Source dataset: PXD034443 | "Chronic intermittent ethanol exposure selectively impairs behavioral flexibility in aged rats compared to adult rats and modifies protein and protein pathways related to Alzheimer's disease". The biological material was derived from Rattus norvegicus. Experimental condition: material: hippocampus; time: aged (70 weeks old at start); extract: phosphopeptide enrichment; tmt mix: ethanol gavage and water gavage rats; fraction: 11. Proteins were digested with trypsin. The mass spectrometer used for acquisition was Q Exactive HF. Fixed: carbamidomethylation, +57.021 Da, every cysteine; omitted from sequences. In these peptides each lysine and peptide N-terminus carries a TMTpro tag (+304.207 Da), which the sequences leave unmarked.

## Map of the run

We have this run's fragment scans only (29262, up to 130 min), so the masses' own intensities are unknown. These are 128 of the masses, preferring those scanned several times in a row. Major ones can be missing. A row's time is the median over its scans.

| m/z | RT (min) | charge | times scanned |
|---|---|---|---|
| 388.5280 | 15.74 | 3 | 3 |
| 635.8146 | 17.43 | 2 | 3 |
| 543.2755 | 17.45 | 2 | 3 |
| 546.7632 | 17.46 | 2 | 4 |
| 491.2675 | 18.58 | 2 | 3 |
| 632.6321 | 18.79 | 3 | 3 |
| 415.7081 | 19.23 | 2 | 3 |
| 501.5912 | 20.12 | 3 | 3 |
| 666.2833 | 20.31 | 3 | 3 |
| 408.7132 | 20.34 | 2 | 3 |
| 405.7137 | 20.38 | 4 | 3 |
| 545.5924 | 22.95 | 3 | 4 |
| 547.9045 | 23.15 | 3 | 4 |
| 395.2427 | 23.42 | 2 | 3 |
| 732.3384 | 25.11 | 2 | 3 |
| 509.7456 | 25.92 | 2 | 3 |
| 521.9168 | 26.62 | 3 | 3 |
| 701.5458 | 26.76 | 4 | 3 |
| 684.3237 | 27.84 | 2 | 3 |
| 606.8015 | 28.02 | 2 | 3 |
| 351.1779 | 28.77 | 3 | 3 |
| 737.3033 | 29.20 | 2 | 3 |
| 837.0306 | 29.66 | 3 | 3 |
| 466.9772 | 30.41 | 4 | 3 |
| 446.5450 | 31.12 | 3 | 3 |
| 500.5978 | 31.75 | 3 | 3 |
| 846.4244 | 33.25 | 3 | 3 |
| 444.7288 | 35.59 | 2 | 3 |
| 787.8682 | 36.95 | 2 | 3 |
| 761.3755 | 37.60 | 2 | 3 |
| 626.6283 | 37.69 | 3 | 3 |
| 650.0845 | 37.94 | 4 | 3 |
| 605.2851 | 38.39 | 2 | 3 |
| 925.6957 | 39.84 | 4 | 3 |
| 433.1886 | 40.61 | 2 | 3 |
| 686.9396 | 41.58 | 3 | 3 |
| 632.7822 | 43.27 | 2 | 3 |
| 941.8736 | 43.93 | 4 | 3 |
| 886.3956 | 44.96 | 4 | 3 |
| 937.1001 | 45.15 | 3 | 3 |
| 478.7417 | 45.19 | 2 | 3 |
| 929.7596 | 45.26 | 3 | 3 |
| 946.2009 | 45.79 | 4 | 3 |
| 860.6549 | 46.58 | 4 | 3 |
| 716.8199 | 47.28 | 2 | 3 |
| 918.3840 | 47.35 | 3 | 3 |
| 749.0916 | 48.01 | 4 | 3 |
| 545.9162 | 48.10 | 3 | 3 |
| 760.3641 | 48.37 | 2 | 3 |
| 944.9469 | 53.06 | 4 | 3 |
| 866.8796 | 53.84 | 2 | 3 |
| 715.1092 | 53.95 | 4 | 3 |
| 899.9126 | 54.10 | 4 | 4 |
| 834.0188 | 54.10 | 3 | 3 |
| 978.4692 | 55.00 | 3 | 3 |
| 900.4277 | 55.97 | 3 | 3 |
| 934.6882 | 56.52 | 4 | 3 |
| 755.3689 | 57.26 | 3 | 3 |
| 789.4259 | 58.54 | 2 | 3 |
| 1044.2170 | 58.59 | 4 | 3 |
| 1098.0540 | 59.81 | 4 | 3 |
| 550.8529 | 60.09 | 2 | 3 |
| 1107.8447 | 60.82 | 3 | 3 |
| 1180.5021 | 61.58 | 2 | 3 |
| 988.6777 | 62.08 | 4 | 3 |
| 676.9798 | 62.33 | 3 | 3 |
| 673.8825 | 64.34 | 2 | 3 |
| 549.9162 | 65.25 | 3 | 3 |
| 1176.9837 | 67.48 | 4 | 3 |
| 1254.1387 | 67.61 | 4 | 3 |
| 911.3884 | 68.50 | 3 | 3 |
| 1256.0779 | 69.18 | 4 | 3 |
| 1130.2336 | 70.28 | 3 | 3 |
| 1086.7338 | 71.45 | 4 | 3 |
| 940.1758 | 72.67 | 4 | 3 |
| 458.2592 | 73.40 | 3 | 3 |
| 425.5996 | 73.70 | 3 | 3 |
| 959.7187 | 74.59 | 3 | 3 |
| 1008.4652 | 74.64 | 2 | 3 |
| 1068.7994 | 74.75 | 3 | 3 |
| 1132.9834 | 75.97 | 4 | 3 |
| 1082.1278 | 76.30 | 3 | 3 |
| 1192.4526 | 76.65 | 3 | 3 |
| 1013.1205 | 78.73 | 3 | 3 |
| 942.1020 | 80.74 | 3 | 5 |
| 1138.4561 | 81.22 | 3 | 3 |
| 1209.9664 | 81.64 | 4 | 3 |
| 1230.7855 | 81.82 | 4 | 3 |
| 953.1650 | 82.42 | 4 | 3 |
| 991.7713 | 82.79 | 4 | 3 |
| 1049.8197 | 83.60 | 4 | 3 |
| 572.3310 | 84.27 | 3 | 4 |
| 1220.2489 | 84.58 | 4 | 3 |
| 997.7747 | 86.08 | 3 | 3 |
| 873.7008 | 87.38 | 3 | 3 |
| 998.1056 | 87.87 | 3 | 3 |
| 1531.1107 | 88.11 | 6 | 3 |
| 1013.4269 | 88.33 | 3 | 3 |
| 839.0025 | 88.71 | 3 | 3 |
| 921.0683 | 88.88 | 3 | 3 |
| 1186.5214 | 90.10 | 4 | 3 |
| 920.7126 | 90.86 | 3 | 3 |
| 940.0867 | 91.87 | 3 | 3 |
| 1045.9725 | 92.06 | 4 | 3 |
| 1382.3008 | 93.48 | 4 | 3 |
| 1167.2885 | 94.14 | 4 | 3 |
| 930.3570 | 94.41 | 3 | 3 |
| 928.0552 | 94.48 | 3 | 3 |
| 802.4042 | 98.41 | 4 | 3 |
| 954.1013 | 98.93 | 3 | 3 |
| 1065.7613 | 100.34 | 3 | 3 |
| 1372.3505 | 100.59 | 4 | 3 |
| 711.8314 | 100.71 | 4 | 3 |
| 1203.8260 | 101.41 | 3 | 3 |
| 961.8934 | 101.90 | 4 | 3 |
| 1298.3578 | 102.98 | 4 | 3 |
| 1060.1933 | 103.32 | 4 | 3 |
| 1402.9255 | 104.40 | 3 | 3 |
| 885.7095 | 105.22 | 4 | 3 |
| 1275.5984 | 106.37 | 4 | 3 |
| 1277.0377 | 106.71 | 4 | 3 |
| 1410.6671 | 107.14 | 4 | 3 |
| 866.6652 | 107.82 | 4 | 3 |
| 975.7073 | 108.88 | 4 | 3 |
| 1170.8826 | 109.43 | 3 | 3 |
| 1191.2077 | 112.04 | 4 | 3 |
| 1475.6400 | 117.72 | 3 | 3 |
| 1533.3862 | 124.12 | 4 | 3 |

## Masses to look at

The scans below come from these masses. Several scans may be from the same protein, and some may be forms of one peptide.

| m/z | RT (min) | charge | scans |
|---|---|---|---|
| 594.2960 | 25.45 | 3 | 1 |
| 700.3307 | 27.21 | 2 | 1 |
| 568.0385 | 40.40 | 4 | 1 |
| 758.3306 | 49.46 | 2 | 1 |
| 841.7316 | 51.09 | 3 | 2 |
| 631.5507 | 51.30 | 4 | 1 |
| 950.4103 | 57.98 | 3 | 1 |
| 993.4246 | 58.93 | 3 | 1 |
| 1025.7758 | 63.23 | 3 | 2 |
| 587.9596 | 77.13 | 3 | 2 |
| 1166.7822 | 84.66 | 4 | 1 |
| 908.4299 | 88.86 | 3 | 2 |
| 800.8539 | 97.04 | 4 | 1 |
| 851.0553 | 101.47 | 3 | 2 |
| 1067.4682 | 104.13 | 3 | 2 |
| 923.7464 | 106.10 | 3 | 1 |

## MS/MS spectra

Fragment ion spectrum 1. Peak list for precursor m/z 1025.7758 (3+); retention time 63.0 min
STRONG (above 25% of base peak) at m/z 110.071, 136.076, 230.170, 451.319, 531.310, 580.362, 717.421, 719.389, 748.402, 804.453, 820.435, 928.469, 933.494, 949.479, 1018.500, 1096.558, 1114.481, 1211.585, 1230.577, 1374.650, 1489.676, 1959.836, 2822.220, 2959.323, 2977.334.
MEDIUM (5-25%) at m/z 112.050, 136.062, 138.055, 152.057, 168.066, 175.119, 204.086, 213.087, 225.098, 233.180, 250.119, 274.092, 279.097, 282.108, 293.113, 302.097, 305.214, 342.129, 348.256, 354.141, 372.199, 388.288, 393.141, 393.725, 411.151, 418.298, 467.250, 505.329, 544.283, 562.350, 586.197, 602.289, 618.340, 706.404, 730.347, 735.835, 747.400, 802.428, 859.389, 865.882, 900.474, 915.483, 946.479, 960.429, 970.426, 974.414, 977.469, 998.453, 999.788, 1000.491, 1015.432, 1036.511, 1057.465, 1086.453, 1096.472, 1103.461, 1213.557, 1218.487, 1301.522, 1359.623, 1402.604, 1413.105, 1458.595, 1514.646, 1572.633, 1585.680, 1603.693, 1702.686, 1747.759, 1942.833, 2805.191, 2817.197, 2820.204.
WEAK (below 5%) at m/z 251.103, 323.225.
Matches:
1. PESTTES(+79.97)PDEEDYDYESHEK	high
From: Microtubule-associated protein 1B (Map1b, P15205)
Interpreted peaks:
110.071 imm H
136.076 imm Y
213.087 int. PD
225.098 int. SH
251.103 int. DY-CO
279.097 int. DY
293.113 int. YE
305.214 tag ion
342.129 int. PDE
354.141 int. ESH
393.725 y4-H2O++
451.319 y1
467.250 y5++
531.310 b2
562.350 y2-H2O
580.362 y2
586.197 int. PDEED
618.340 b3
717.421 y3
719.389 b4
802.428 b5-H2O
804.453 y4
820.435 b5
915.483 y5-H2O
933.494 y5
949.479 b6
1018.500 b7-H3PO4
1096.558 y6
1211.585 y7
1230.577 b9-H3PO4
1359.623 b10-H3PO4
1374.650 y8
1489.676 y9
1603.693 b12-H3PO4
1747.759 y11
1959.836 y13

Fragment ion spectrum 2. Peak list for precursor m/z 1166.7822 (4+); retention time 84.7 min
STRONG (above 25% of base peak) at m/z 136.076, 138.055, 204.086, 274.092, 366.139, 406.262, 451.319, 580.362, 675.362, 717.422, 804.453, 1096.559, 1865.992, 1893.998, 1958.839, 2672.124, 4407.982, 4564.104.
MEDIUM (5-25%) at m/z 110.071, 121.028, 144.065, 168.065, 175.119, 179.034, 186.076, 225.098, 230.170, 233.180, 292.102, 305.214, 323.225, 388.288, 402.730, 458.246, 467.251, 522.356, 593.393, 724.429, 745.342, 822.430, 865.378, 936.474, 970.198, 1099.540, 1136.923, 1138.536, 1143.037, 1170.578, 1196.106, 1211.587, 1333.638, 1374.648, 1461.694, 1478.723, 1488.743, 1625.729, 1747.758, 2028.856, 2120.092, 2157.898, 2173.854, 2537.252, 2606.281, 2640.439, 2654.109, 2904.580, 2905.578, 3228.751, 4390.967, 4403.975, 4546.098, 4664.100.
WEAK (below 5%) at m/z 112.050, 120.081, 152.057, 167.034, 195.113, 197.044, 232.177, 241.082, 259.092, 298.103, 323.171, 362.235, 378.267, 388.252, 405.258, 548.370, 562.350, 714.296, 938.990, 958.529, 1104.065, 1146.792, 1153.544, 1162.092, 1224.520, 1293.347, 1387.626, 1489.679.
Compared with scan 1, this peptide measures about 1588.79 Da heavier. Recurring here: that scan's y3, y4, y5++, y6, y7, y8, y9 and y11. Moved by the same mass: scan 1's b2 to 2120.092 (b13 here).
Matches:
1. TPGDFNYAYQKPESTTES(+79.97)PDEEDYDYESHEK	medium
2. TPGDFNYAYQKPESTT(+79.97)ESPDEEDYDYESHEK	very low
3. TPGDFNYAYQKPEST(+79.97)TESPDEEDYDYESHEK	very low
From: Microtubule-associated protein 1B (Map1b, P15205)
Interpreted peaks for the first candidate:
110.071 imm H
120.081 imm F
136.076 imm Y
225.098 int. SH
241.082 int. EE-H2O
259.092 int. EE
305.214 tag ion
378.267 a1
402.730 y4++
406.262 b1
451.319 y1
458.246 y5-H2O++
467.251 y5++
562.350 y2-H2O
580.362 y2
675.362 b4
717.422 y3
724.429 int. YQK
745.342 y9++
804.453 y4
822.430 b5
865.378 y11-H2O++
936.474 b6
938.990 b11-NH3++
1096.559 y6
1099.540 b7
1104.065 b14++
1153.544 b8-NH3
1170.578 b8
1196.106 b16-H2O++
1211.587 y7
1333.638 b9
1374.648 y8
1461.694 b10
1489.679 y9
1747.758 y11
1865.992 a11
1893.998 b11
2028.856 y14-H3PO4
2120.092 b13
2157.898 y15-H3PO4
4664.100 p

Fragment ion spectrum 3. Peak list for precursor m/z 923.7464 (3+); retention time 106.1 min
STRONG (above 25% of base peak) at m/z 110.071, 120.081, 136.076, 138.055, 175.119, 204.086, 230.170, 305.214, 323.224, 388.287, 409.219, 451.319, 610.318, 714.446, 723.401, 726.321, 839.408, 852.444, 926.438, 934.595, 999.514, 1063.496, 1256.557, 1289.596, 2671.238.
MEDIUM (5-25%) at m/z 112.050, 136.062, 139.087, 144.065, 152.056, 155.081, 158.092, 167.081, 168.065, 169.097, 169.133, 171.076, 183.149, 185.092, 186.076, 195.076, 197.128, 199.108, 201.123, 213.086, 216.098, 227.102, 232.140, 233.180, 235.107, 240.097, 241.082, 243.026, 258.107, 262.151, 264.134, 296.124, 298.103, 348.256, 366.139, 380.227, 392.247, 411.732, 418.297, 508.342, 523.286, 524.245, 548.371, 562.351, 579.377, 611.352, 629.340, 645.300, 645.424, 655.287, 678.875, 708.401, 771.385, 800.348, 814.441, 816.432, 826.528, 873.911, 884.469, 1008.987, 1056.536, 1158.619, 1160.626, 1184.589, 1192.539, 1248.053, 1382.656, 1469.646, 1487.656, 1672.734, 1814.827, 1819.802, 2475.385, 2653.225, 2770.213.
Matches:
1. SMSIEFGQES(+79.97)PEHSLAMDFSR	high
From: Microtubule-associated protein 1B (Map1b, P15205)
Interpreted peaks:
110.071 imm H
120.081 imm F
158.092 y1-NH3
175.119 y1
199.108 int. PE-CO
201.123 int. SI
227.102 int. PE
235.107 int. FS
240.097 int. QE-H2O
258.107 int. QE
262.151 y2
305.214 tag ion
392.247 b1
409.219 y3
523.286 b2
524.245 y4
610.318 b3
645.300 y11++
655.287 y5
723.401 b4
726.321 y6
839.408 y7
852.444 b5
926.438 y8
999.514 b6
1008.987 b16-H3PO4++
1056.536 b7
1063.496 y9
1184.589 b8
1192.539 y10
1289.596 y11
1382.656 b10-H3PO4
1487.656 y13-H3PO4
1672.734 y15-H3PO4
1819.802 y16-H3PO4

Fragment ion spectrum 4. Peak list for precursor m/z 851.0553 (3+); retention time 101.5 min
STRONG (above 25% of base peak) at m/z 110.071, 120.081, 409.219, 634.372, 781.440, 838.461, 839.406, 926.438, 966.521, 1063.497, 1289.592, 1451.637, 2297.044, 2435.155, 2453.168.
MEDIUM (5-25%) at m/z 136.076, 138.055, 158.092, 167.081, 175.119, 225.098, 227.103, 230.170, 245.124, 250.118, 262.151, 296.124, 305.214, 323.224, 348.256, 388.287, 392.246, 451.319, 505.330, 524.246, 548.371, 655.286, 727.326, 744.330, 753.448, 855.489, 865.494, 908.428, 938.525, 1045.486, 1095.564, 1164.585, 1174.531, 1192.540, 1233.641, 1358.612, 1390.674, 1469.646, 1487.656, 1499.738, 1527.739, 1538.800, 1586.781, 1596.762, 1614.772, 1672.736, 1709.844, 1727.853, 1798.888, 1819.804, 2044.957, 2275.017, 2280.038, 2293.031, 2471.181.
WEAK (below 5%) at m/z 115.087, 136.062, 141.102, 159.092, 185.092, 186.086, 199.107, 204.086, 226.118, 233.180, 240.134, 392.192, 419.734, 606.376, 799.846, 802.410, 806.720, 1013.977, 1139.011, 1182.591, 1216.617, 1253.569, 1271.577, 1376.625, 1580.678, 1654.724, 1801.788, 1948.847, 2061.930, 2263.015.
Relative to scan 3, this peptide measures about 218.07 Da lighter. Shared peaks include scan 3's y3, y4, y5, y7, y8, y9, y10 and y11. Moved by the same mass: that scan's b4 to 505.330 (b2 here), b5 to 634.372 (b3 here), b6 to 781.440 (b4 here), b7 to 838.461 (b5 here), b8 to 966.521 (b6 here).
Matches:
1. SIEFGQES(+79.97)PEHSLAMDFSR	high
From: Microtubule-associated protein 1B (Map1b, P15205)
Interpreted peaks:
110.071 imm H
120.081 imm F
158.092 y1-NH3
175.119 y1
186.086 int. GQ
199.107 int. PE-CO
225.098 int. HS
227.103 int. PE
245.124 y2-NH3
262.151 y2
305.214 tag ion
392.192 y3-NH3
392.246 b1
409.219 y3
505.330 b2
524.246 y4
606.376 a3
634.372 b3
655.286 y5
744.330 y13-H3PO4++
753.448 a4
781.440 b4
838.461 b5
839.406 y7
908.428 y8-H2O
926.438 y8
938.525 a6
966.521 b6
1045.486 y9-H2O
1063.497 y9
1095.564 b7
1164.585 b8-H3PO4
1174.531 y10-H2O
1192.540 y10
1271.577 y11-H2O
1289.592 y11
1358.612 y12-H3PO4
1390.674 b10-H3PO4
1487.656 y13-H3PO4
1527.739 b11-H3PO4
1614.772 b12-H3PO4
1672.736 y15-H3PO4
1727.853 b13-H3PO4
1798.888 b14-H3PO4
1819.804 y16-H3PO4
1948.847 y17-H3PO4
2044.957 b16-H3PO4
2061.930 y18-H3PO4

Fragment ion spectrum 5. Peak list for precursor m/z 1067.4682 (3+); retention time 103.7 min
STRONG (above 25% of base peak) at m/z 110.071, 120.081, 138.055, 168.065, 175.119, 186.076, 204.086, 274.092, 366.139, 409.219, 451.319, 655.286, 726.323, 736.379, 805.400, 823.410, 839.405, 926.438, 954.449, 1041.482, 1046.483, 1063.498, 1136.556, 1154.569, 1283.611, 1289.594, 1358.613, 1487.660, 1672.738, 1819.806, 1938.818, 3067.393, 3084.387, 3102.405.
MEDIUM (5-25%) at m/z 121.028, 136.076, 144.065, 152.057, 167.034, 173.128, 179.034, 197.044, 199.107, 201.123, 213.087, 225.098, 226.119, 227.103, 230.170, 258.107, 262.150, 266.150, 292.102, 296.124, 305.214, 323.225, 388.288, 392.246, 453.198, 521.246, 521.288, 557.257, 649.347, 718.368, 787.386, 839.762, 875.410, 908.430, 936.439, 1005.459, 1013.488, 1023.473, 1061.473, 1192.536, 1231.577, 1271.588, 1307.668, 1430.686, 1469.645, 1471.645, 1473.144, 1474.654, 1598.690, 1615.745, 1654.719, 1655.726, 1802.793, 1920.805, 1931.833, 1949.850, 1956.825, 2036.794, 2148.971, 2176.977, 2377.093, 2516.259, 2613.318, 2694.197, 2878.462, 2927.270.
Against scan 3, this peptide measures about 431.17 Da heavier. Shared peaks include scan 3's y3, y5, y6, y7, y8, y9, y10 and y11. Moved by the same mass: scan 3's b2 to 954.449 (b6 here), b3 to 1041.482 (b7 here), b4 to 1154.569 (b8 here), b5 to 1283.611 (b9 here), b6 to 1430.686 (b10 here).
Matches:
1. SEQSSMSIEFGQES(+79.97)PEHSLAMDFSR	high
From: Microtubule-associated protein 1B (Map1b, P15205)
Interpreted peaks:
110.071 imm H
120.081 imm F
173.128 int. SI-CO
175.119 y1
199.107 int. PE-CO
201.123 int. SI
225.098 int. HS
227.103 int. PE
258.107 int. EQ
262.150 y2
305.214 tag ion
392.246 b1
409.219 y3
521.288 b2
649.347 b3
655.286 y5
718.368 b4-H2O
726.323 y6
736.379 b4
805.400 b5-H2O
823.410 b5
839.405 y7
908.430 y8-H2O
926.438 y8
936.439 b6-H2O
954.449 b6
1013.488 a7
1023.473 b7-H2O
1041.482 b7
1063.498 y9
1136.556 b8-H2O
1154.569 b8
1192.536 y10
1271.588 y11-H2O
1283.611 b9
1289.594 y11
1358.613 y12-H3PO4
1430.686 b10
1487.660 y13-H3PO4
1615.745 b12
1672.738 y15-H3PO4
1819.806 y16-H3PO4
2148.971 y19-H3PO4
2176.977 b17-H3PO4
2377.093 b19-H3PO4
2694.197 b22-H3PO4

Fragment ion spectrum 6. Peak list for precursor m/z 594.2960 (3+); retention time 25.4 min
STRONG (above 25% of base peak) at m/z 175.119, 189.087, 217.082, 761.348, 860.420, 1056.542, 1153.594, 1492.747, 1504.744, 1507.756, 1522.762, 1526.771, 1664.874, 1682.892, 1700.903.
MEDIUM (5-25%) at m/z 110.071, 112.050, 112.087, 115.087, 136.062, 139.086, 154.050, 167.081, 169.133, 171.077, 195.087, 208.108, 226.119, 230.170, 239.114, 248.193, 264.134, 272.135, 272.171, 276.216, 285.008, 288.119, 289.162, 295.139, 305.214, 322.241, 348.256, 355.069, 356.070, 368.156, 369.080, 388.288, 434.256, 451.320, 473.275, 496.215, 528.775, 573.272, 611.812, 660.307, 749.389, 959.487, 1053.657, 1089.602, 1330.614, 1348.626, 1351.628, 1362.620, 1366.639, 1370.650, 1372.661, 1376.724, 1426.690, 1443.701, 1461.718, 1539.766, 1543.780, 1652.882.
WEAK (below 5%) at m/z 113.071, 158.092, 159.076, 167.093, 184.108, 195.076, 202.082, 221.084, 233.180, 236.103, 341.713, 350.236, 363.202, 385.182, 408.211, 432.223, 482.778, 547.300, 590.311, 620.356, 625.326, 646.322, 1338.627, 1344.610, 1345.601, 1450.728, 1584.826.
Matches:
1. ESS(+79.97)ENKENR	low
2. ES(+79.97)SENKENR	low
From: Ubiquitin-associated protein 2 (Ubap2, A0A0G2JYI7)
Interpreted peaks for the first candidate:
112.087 imm R-NH3
158.092 y1-NH3
175.119 y1
272.135 y2-NH3
289.162 y2
305.214 tag ion
434.256 b1
482.778 y5++
547.300 y6++
590.311 b3-H3PO4
625.326 y8-H3PO4++

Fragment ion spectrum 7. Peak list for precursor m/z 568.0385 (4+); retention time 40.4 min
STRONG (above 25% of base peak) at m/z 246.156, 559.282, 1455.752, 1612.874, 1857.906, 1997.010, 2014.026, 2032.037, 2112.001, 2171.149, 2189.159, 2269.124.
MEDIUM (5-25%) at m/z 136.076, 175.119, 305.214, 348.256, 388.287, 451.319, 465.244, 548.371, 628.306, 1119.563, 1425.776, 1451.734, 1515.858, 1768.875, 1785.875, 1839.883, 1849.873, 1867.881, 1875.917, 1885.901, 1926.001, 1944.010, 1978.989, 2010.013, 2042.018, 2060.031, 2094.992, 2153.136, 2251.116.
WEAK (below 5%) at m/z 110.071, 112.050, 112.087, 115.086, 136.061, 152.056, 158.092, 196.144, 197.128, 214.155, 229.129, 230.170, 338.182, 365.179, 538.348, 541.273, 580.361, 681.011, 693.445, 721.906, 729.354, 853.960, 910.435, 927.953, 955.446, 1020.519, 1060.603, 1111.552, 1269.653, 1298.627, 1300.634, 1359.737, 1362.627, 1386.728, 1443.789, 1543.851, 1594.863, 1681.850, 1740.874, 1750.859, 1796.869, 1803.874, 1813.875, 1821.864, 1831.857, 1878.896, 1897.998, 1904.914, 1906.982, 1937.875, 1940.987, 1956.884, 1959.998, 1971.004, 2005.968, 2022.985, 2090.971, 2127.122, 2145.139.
Matches:
1. CYTPERKS(+79.97)PSEAR	high
From: Microtubule-associated protein 1B (Map1b, P15205)
Interpreted peaks:
112.087 imm R-NH3
136.076 imm Y
158.092 y1-NH3
175.119 y1
229.129 y2-NH3
246.156 y2
305.214 tag ion
465.244 b1
541.273 y5-H2O
559.282 y5
628.306 b2
721.906 y10-H3PO4++
729.354 b3
853.960 y12-H3PO4++
955.446 b5
1060.603 y7-H3PO4
1111.552 b6
1515.858 a7
1543.851 b7
1612.874 b8-H3PO4
1926.001 b11-H3PO4
2005.968 b11-H2O
2269.124 p

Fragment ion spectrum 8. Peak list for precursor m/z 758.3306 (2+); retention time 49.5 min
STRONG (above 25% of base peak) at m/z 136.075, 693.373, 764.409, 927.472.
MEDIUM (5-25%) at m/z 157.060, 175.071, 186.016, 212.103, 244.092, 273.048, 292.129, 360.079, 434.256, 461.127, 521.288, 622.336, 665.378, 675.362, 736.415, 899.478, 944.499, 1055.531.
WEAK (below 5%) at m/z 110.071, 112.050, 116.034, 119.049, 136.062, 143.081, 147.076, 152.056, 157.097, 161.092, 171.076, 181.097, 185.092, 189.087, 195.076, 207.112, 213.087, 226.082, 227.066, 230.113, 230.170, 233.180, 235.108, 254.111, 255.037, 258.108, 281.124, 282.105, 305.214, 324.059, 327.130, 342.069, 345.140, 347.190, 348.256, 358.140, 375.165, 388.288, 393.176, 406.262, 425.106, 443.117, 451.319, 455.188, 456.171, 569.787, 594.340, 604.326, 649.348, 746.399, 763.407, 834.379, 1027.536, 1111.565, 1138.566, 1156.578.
Matches:
1. ESTAAYQTSSS(+79.97)	fairly high
From: Microtubule-associated protein 1B (Map1b, P15205)
Interpreted peaks:
136.075 imm Y
143.081 int. AA
161.092 int. ST-CO
171.076 int. ST-H2O
175.071 y2-H3PO4
186.016 y1
189.087 int. ST
207.112 int. AY-CO
212.103 int. QT-H2O
230.113 int. QT
235.108 int. AY
255.037 y2-H2O
273.048 y2
292.129 int. YQ
305.214 tag ion
342.069 y3-H2O
360.079 y3
375.165 int. YQT-H2O
393.176 int. YQT
406.262 a1
434.256 b1
443.117 y4-H2O
461.127 y4
521.288 b2
594.340 a3
604.326 b3-H2O
622.336 b3
665.378 a4
675.362 b4-H2O
693.373 b4
736.415 a5
746.399 b5-H2O
764.409 b5
899.478 a6
927.472 b6
1027.536 a7
1055.531 b7
1138.566 b8-H2O
1156.578 b8

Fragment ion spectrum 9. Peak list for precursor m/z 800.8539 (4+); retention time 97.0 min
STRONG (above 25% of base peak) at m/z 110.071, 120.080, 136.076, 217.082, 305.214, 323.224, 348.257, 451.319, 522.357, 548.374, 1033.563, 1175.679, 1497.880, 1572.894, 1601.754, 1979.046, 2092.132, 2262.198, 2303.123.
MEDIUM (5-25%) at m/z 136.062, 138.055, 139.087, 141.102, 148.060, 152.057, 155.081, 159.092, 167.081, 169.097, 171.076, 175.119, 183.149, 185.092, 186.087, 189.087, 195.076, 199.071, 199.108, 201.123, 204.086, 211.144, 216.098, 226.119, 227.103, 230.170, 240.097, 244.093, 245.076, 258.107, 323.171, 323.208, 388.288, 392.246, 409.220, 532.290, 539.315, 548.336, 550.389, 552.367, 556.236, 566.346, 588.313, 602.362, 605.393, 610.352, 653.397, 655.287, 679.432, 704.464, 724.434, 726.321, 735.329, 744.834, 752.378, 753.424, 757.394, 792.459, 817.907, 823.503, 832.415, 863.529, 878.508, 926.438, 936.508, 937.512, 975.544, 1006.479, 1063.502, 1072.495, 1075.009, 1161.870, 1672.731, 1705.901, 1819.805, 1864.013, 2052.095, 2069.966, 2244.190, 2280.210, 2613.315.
Matches:
1. SEQSSMSIEFGQES(+79.97)PEHSLAMDFSR	low
2. SEQS(+79.97)SMSIEFGQESPEHSLAMDFSR	very low
3. SEQSS(+79.97)MSIEFGQESPEHSLAMDFSR	very low
From: Microtubule-associated protein 1B (Map1b, P15205)
Interpreted peaks for the first candidate:
110.071 imm H
120.080 imm F
175.119 y1
305.214 tag ion
392.246 b1
409.220 y3
655.287 y5
726.321 y6
926.438 y8
1063.502 y9
1672.731 y15-H3PO4
1819.805 y16-H3PO4

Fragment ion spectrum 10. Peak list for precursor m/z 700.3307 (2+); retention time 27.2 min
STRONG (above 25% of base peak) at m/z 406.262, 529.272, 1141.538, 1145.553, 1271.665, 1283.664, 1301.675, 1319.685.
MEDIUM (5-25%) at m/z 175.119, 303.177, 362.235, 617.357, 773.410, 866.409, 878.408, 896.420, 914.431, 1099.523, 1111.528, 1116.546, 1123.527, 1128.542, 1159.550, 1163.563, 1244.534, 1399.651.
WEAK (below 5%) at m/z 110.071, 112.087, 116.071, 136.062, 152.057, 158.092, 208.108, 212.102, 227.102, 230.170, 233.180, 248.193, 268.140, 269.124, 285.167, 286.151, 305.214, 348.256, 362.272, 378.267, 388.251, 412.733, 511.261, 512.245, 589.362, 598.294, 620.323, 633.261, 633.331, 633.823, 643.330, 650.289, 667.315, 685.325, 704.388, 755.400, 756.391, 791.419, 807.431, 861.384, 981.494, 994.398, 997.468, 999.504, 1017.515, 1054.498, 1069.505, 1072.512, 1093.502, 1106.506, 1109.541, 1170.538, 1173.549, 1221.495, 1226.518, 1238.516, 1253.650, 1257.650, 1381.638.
Matches:
1. TPNSS(+79.97)PEQR	high
From: Protein phosphatase 6, regulatory subunit 3 (Ppp6r3, A0ABK0LZ23)
Interpreted peaks:
112.087 imm R-NH3
158.092 y1-NH3
175.119 y1
285.167 y2-H2O
286.151 y2-NH3
303.177 y2
305.214 tag ion
378.267 a1
406.262 b1
511.261 y4-H2O
512.245 y4-NH3
529.272 y4
589.362 a3
598.294 y5-H3PO4
617.357 b3
685.325 y6-H3PO4
704.388 b4
773.410 b5-H3PO4
896.420 y8-H3PO4
994.398 y8
999.504 b7-H3PO4
1399.651 p

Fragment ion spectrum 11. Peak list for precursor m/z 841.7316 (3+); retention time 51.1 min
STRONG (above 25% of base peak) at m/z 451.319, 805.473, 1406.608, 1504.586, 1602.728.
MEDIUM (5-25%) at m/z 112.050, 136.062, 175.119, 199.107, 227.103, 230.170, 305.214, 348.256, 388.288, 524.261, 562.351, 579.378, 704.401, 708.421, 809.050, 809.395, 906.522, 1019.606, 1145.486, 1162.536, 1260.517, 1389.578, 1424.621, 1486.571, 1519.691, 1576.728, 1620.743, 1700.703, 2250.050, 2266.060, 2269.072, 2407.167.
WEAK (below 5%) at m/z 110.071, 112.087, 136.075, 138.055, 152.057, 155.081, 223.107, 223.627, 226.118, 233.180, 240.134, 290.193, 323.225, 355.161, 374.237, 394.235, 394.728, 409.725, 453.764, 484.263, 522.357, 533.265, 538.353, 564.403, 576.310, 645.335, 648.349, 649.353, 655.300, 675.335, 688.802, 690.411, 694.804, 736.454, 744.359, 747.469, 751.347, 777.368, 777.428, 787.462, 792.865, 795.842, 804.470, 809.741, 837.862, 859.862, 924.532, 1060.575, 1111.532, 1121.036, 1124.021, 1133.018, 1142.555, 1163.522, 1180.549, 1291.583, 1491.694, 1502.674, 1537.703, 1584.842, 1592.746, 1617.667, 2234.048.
Matches:
1. SRSS(+79.97)NNDDEDLTPEQK	low
2. SRS(+79.97)SNNDDEDLTPEQK	very low
3. S(+79.97)RSSNNDDEDLTPEQK	very low
From: Transcription factor 4 (Tcf4, Q62655)
Interpreted peaks for the first candidate:
112.087 imm R-NH3
199.107 int. TP
227.103 int. PE
290.193 y2++
305.214 tag ion
355.161 int. PEQ
394.235 y4-H2O++
394.728 y4-NH3++
409.725 b5-H3PO4++
451.319 y1
453.764 y5++
524.261 b7-H3PO4++
562.351 y2-NH3
579.378 y2
690.411 y3-H2O
704.401 b4-H3PO4
708.421 y3
787.462 y4-H2O
805.473 y4
859.862 b12++
906.522 y5
1019.606 y6
1145.486 b7
1162.536 b8-H3PO4
1260.517 b8
1291.583 b9-H3PO4
1406.608 b10-H3PO4
1486.571 b10-H2O
1504.586 b10
1519.691 b11-H3PO4
1617.667 b11
1620.743 b12-H3PO4
1700.703 b12-H2O

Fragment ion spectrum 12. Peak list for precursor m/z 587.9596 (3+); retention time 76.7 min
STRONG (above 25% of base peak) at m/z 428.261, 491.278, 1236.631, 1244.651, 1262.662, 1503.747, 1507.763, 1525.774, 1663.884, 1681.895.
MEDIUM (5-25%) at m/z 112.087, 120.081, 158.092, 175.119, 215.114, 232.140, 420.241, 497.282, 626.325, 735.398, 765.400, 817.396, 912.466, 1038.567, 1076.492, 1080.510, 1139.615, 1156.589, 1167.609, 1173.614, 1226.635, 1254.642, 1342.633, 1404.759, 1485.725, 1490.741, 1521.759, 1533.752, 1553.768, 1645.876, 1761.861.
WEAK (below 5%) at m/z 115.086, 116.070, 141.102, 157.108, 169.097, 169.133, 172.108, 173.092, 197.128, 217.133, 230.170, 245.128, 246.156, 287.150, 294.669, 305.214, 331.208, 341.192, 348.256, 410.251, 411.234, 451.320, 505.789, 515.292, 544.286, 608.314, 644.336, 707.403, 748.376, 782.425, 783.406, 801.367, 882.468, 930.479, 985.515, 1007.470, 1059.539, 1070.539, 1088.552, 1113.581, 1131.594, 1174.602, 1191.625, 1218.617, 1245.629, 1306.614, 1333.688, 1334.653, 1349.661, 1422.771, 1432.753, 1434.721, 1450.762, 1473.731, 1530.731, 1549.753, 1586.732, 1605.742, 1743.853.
Matches:
1. DAPFFRES(+79.97)PVGR	high
From: Periphilin 1 (Pphln1, A0A8I6A7X8)
Interpreted peaks:
112.087 imm R-NH3
120.081 imm F
157.108 y1-H2O
158.092 y1-NH3
175.119 y1
215.114 y2-NH3
232.140 y2
305.214 tag ion
331.208 y3
410.251 y4-H2O
411.234 y4-NH3
420.241 b1
428.261 y4
491.278 b2
497.282 y5-H3PO4
626.325 y6-H3PO4
707.403 a4
735.398 b4
782.425 y7-H3PO4
882.468 b5
1038.567 b6
1139.615 a7
1167.609 b7
1173.614 y10-H3PO4
1236.631 b8-H3PO4
1244.651 y11-H3PO4
1333.688 b9-H3PO4
1342.633 y11
1432.753 b10-H3PO4
1530.731 b10
1761.861 p

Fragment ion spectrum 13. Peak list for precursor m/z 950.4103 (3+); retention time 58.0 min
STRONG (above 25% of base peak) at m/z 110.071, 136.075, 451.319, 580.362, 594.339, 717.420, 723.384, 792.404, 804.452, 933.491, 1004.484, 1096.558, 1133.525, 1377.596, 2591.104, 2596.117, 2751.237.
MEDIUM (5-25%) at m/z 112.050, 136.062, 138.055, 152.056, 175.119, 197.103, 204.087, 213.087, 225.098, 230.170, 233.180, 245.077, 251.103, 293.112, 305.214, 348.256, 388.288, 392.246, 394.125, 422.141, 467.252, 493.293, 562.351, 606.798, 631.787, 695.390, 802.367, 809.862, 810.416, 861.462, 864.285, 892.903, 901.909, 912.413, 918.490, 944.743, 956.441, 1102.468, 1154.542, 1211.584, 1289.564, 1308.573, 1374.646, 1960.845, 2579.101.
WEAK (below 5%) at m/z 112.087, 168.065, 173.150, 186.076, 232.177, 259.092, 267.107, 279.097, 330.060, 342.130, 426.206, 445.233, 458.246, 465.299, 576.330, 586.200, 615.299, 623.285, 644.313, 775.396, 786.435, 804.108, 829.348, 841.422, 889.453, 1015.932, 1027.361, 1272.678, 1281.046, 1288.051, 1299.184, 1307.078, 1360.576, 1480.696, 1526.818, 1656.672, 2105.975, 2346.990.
Relative to scan 1, this peptide measures about 226.10 Da lighter. Shared peaks include scan 1's y2, y3, y4, y5, y5++, y6, y7 and y8. Shifted by that mass: that scan's b3 to 392.246 (b1 here), b4 to 493.293 (b2 here), b5 to 594.339 (b3 here), b6 to 723.384 (b4 here).
Matches:
1. STTES(+79.97)PDEEDYDYESHEK	high
From: Microtubule-associated protein 1B (Map1b, P15205)
Interpreted peaks:
110.071 imm H
136.075 imm Y
197.103 int. SH-CO
213.087 int. PD
225.098 int. SH
245.077 int. DE
251.103 int. DY-CO
259.092 int. EE
267.107 int. HE
279.097 int. DY
293.112 int. YE
305.214 tag ion
342.130 int. PDE
392.246 b1
394.125 int. DYD
451.319 y1
458.246 y5-H2O++
465.299 a2
467.252 y5++
493.293 b2
562.351 y2-H2O
576.330 b3-H2O
580.362 y2
586.200 int. PDEED
594.339 b3
695.390 a4
717.420 y3
723.384 b4
786.435 y4-H2O
792.404 b5-H3PO4
804.452 y4
809.862 y10++
889.453 b6-H3PO4
933.491 y5
944.743 p-NH3+++
1004.484 b7-H3PO4
1096.558 y6
1102.468 b7
1133.525 b8-H3PO4
1211.584 y7
1374.646 y8
1377.596 b10-H3PO4

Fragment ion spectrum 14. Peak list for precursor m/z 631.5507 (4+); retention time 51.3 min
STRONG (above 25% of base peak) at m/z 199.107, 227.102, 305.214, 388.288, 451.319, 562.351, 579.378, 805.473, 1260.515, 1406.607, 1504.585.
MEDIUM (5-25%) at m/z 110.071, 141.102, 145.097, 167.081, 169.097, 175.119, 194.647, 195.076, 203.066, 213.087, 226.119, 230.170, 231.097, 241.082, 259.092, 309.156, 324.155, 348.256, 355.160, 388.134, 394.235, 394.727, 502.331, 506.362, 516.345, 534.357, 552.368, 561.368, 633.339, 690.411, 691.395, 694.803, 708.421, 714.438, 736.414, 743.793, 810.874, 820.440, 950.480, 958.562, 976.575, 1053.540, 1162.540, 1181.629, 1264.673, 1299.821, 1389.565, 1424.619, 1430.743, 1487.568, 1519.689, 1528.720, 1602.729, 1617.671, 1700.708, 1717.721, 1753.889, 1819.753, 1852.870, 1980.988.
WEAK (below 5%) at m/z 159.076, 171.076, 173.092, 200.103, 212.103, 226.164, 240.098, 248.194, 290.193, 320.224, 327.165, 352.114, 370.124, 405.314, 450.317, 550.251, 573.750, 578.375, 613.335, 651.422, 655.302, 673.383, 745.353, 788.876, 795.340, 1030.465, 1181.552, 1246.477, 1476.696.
Matches:
1. SRSS(+79.97)NNDDEDLTPEQK	medium
2. SRS(+79.97)SNNDDEDLTPEQK	very low
From: Transcription factor 4 (Tcf4, Q62655)
Interpreted peaks for the first candidate:
199.107 int. TP
226.164 y1++
227.102 int. PE
290.193 y2++
305.214 tag ion
355.160 int. PEQ
394.235 y4-H2O++
394.727 y4-NH3++
451.319 y1
561.368 y2-H2O
562.351 y2-NH3
579.378 y2
690.411 y3-H2O
691.395 y3-NH3
708.421 y3
743.793 b10-H2O++
805.473 y4
810.874 b12-H3PO4++
1030.465 b6
1162.540 b8-H3PO4
1260.515 b8
1389.565 b9
1406.607 b10-H3PO4
1476.696 y10-NH3
1487.568 b10-NH3
1504.585 b10
1519.689 b11-H3PO4
1617.671 b11
1700.708 b12-H2O

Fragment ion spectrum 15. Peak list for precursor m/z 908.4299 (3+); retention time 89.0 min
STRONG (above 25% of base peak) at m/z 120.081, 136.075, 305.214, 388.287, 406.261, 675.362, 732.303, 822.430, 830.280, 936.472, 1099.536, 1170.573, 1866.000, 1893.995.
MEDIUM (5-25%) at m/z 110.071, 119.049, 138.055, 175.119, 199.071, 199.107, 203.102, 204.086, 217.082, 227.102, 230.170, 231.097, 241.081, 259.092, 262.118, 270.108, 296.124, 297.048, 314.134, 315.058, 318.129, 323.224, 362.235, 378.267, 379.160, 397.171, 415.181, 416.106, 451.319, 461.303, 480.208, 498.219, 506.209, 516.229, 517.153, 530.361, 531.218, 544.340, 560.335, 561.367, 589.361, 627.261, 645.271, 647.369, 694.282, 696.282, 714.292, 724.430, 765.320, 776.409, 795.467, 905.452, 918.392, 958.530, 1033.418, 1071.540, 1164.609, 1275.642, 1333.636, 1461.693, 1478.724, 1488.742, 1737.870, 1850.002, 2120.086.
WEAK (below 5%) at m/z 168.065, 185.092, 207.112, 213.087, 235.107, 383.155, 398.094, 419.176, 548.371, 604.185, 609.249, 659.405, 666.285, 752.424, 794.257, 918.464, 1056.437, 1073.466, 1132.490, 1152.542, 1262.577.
Matches:
1. TPGDFNYAYQKPESTTES(+79.97)	fairly high
2. TPGDFNYAYQKPESTT(+79.97)ES	very low
From: Microtubule-associated protein 1B (Map1b, P15205)
Interpreted peaks for the first candidate:
120.081 imm F
136.075 imm Y
185.092 int. TT-H2O
199.107 int. PE-CO
203.102 int. TT
207.112 int. YA-CO
213.087 int. TE-H2O
217.082 y2-H3PO4
227.102 int. PE
231.097 int. TE
235.107 int. YA
262.118 int. FN
270.108 int. PGD
296.124 int. PES-H2O
297.048 y2-H2O
305.214 tag ion
314.134 int. PES
315.058 y2
318.129 y3-H3PO4
378.267 a1
398.094 y3-H2O
406.261 b1
415.181 int. PEST
416.106 y3
419.176 y4-H3PO4
506.209 y5-H3PO4
516.229 int. PESTT
517.153 y4
530.361 int. KP
531.218 int. PGDFN
560.335 b3
561.367 int. QK
604.185 y5
645.271 int. PESTTE
647.369 a4
659.405 int. KPE
675.362 b4
694.282 int. PGDFNY
724.430 int. YQK
732.303 y7-H3PO4
795.467 int. AYQK
822.430 b5
830.280 y7
918.464 b6-H2O
936.472 b6
1071.540 a7
1073.466 y15-H2O++
1099.536 b7
1164.609 y8-H3PO4
1170.573 b8
1262.577 y8
1333.636 b9
1461.693 b10
1866.000 a11
1893.995 b11
2120.086 b13

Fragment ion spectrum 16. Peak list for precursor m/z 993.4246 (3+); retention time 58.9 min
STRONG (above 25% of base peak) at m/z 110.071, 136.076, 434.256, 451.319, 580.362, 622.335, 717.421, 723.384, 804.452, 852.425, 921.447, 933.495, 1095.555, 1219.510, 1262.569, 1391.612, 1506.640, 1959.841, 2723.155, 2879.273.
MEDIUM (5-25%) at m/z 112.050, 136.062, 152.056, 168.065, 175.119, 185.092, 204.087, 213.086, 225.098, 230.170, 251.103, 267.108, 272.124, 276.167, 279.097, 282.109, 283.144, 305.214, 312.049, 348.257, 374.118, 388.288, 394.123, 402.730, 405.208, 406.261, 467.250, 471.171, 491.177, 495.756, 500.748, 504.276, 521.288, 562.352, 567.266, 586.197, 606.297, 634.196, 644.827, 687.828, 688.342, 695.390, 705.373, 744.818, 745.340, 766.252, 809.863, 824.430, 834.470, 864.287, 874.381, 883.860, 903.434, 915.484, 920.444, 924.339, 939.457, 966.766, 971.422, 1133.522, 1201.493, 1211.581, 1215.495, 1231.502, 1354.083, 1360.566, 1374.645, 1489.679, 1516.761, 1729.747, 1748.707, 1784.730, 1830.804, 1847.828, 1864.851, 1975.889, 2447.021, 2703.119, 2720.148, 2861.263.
Compared with scan 1, the neutral mass is about 97.05 Da lighter. Shared peaks include that scan's y3, y4, y5, y5++, y7, y8, y9 and y13. Moved by the same mass: scan 1's b2 to 434.256 (b1 here), b3 to 521.288 (b2 here), b4 to 622.335 (b3 here), b5 to 723.384 (b4 here), b6 to 852.425 (b5 here).
Matches:
1. ESTTES(+79.97)PDEEDYDYESHEK	high
From: Microtubule-associated protein 1B (Map1b, P15205)
Interpreted peaks:
110.071 imm H
136.076 imm Y
185.092 int. PD-CO
213.086 int. PD
225.098 int. SH
251.103 int. DY-CO
267.108 int. HE
279.097 int. DY
305.214 tag ion
374.118 int. DEE
394.123 int. DYD
402.730 y4++
406.261 a1
434.256 b1
451.319 y1
467.250 y5++
471.171 int. PDEE
521.288 b2
562.352 y2-H2O
580.362 y2
586.197 int. PDEED
606.297 y7++
622.335 b3
687.828 y8++
695.390 a4
705.373 b4-H2O
717.421 y3
723.384 b4
745.340 y9++
804.452 y4
809.863 y10++
824.430 a5
852.425 b5
874.381 y11++
915.484 y5-H2O
921.447 b6-H3PO4
933.495 y5
971.422 y13-H2O++
1133.522 b8-H3PO4
1211.581 y7
1215.495 b18-H3PO4++
1231.502 b8
1262.569 b9-H3PO4
1374.645 y8
1391.612 b10-H3PO4
1489.679 y9
1506.640 b11-H3PO4
1729.747 y11-H2O
1784.730 b13-H3PO4
1959.841 y13
2447.021 y18-H3PO4

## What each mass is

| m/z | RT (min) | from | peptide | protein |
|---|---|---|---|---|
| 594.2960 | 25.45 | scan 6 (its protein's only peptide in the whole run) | ESS(+79.97)ENKENR (site uncertain) | Ubap2 (rests on one peptide) |
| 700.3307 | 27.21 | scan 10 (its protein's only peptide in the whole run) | TPNSS(+79.97)PEQR | Ppp6r3 (rests on one peptide) |
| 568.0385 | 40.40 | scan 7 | CYTPERKS(+79.97)PSEAR | Map1b |
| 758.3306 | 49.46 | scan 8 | ESTAAYQTSSS(+79.97) | Map1b |
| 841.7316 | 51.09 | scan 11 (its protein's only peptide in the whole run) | SRSS(+79.97)NNDDEDLTPEQK (site uncertain) | Tcf4 (rests on one peptide) |
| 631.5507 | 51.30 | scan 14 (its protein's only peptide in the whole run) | SRSS(+79.97)NNDDEDLTPEQK (site uncertain) | Tcf4 (rests on one peptide) |
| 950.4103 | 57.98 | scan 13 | STTES(+79.97)PDEEDYDYESHEK | Map1b |
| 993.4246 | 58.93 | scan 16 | ESTTES(+79.97)PDEEDYDYESHEK | Map1b |
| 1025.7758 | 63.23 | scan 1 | PESTTES(+79.97)PDEEDYDYESHEK | Map1b |
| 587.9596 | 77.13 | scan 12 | DAPFFRES(+79.97)PVGR | Pphln1 |
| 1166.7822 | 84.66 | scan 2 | TPGDFNYAYQKPESTTES(+79.97)PDEEDYDYESHEK (site uncertain) | Map1b |
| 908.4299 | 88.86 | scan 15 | TPGDFNYAYQKPESTTES(+79.97) (site uncertain) | Map1b |
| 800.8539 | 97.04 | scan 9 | SEQSSMSIEFGQES(+79.97)PEHSLAMDFSR (site uncertain) | Map1b |
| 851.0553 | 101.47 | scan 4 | SIEFGQES(+79.97)PEHSLAMDFSR | Map1b |
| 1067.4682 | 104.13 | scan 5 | SEQSSMSIEFGQES(+79.97)PEHSLAMDFSR | Map1b |
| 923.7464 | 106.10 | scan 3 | SMSIEFGQES(+79.97)PEHSLAMDFSR | Map1b |

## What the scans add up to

- Scans 1, 2, 3, 4, 5, 7, 8, 9, 13, 15 and 16: 10 peptides of Microtubule-associated protein 1B (Map1b, P15205). These scans cover residues 1633-1657, 1802-1812, 1857-1887 and 2058-2070 of its 2461 residues.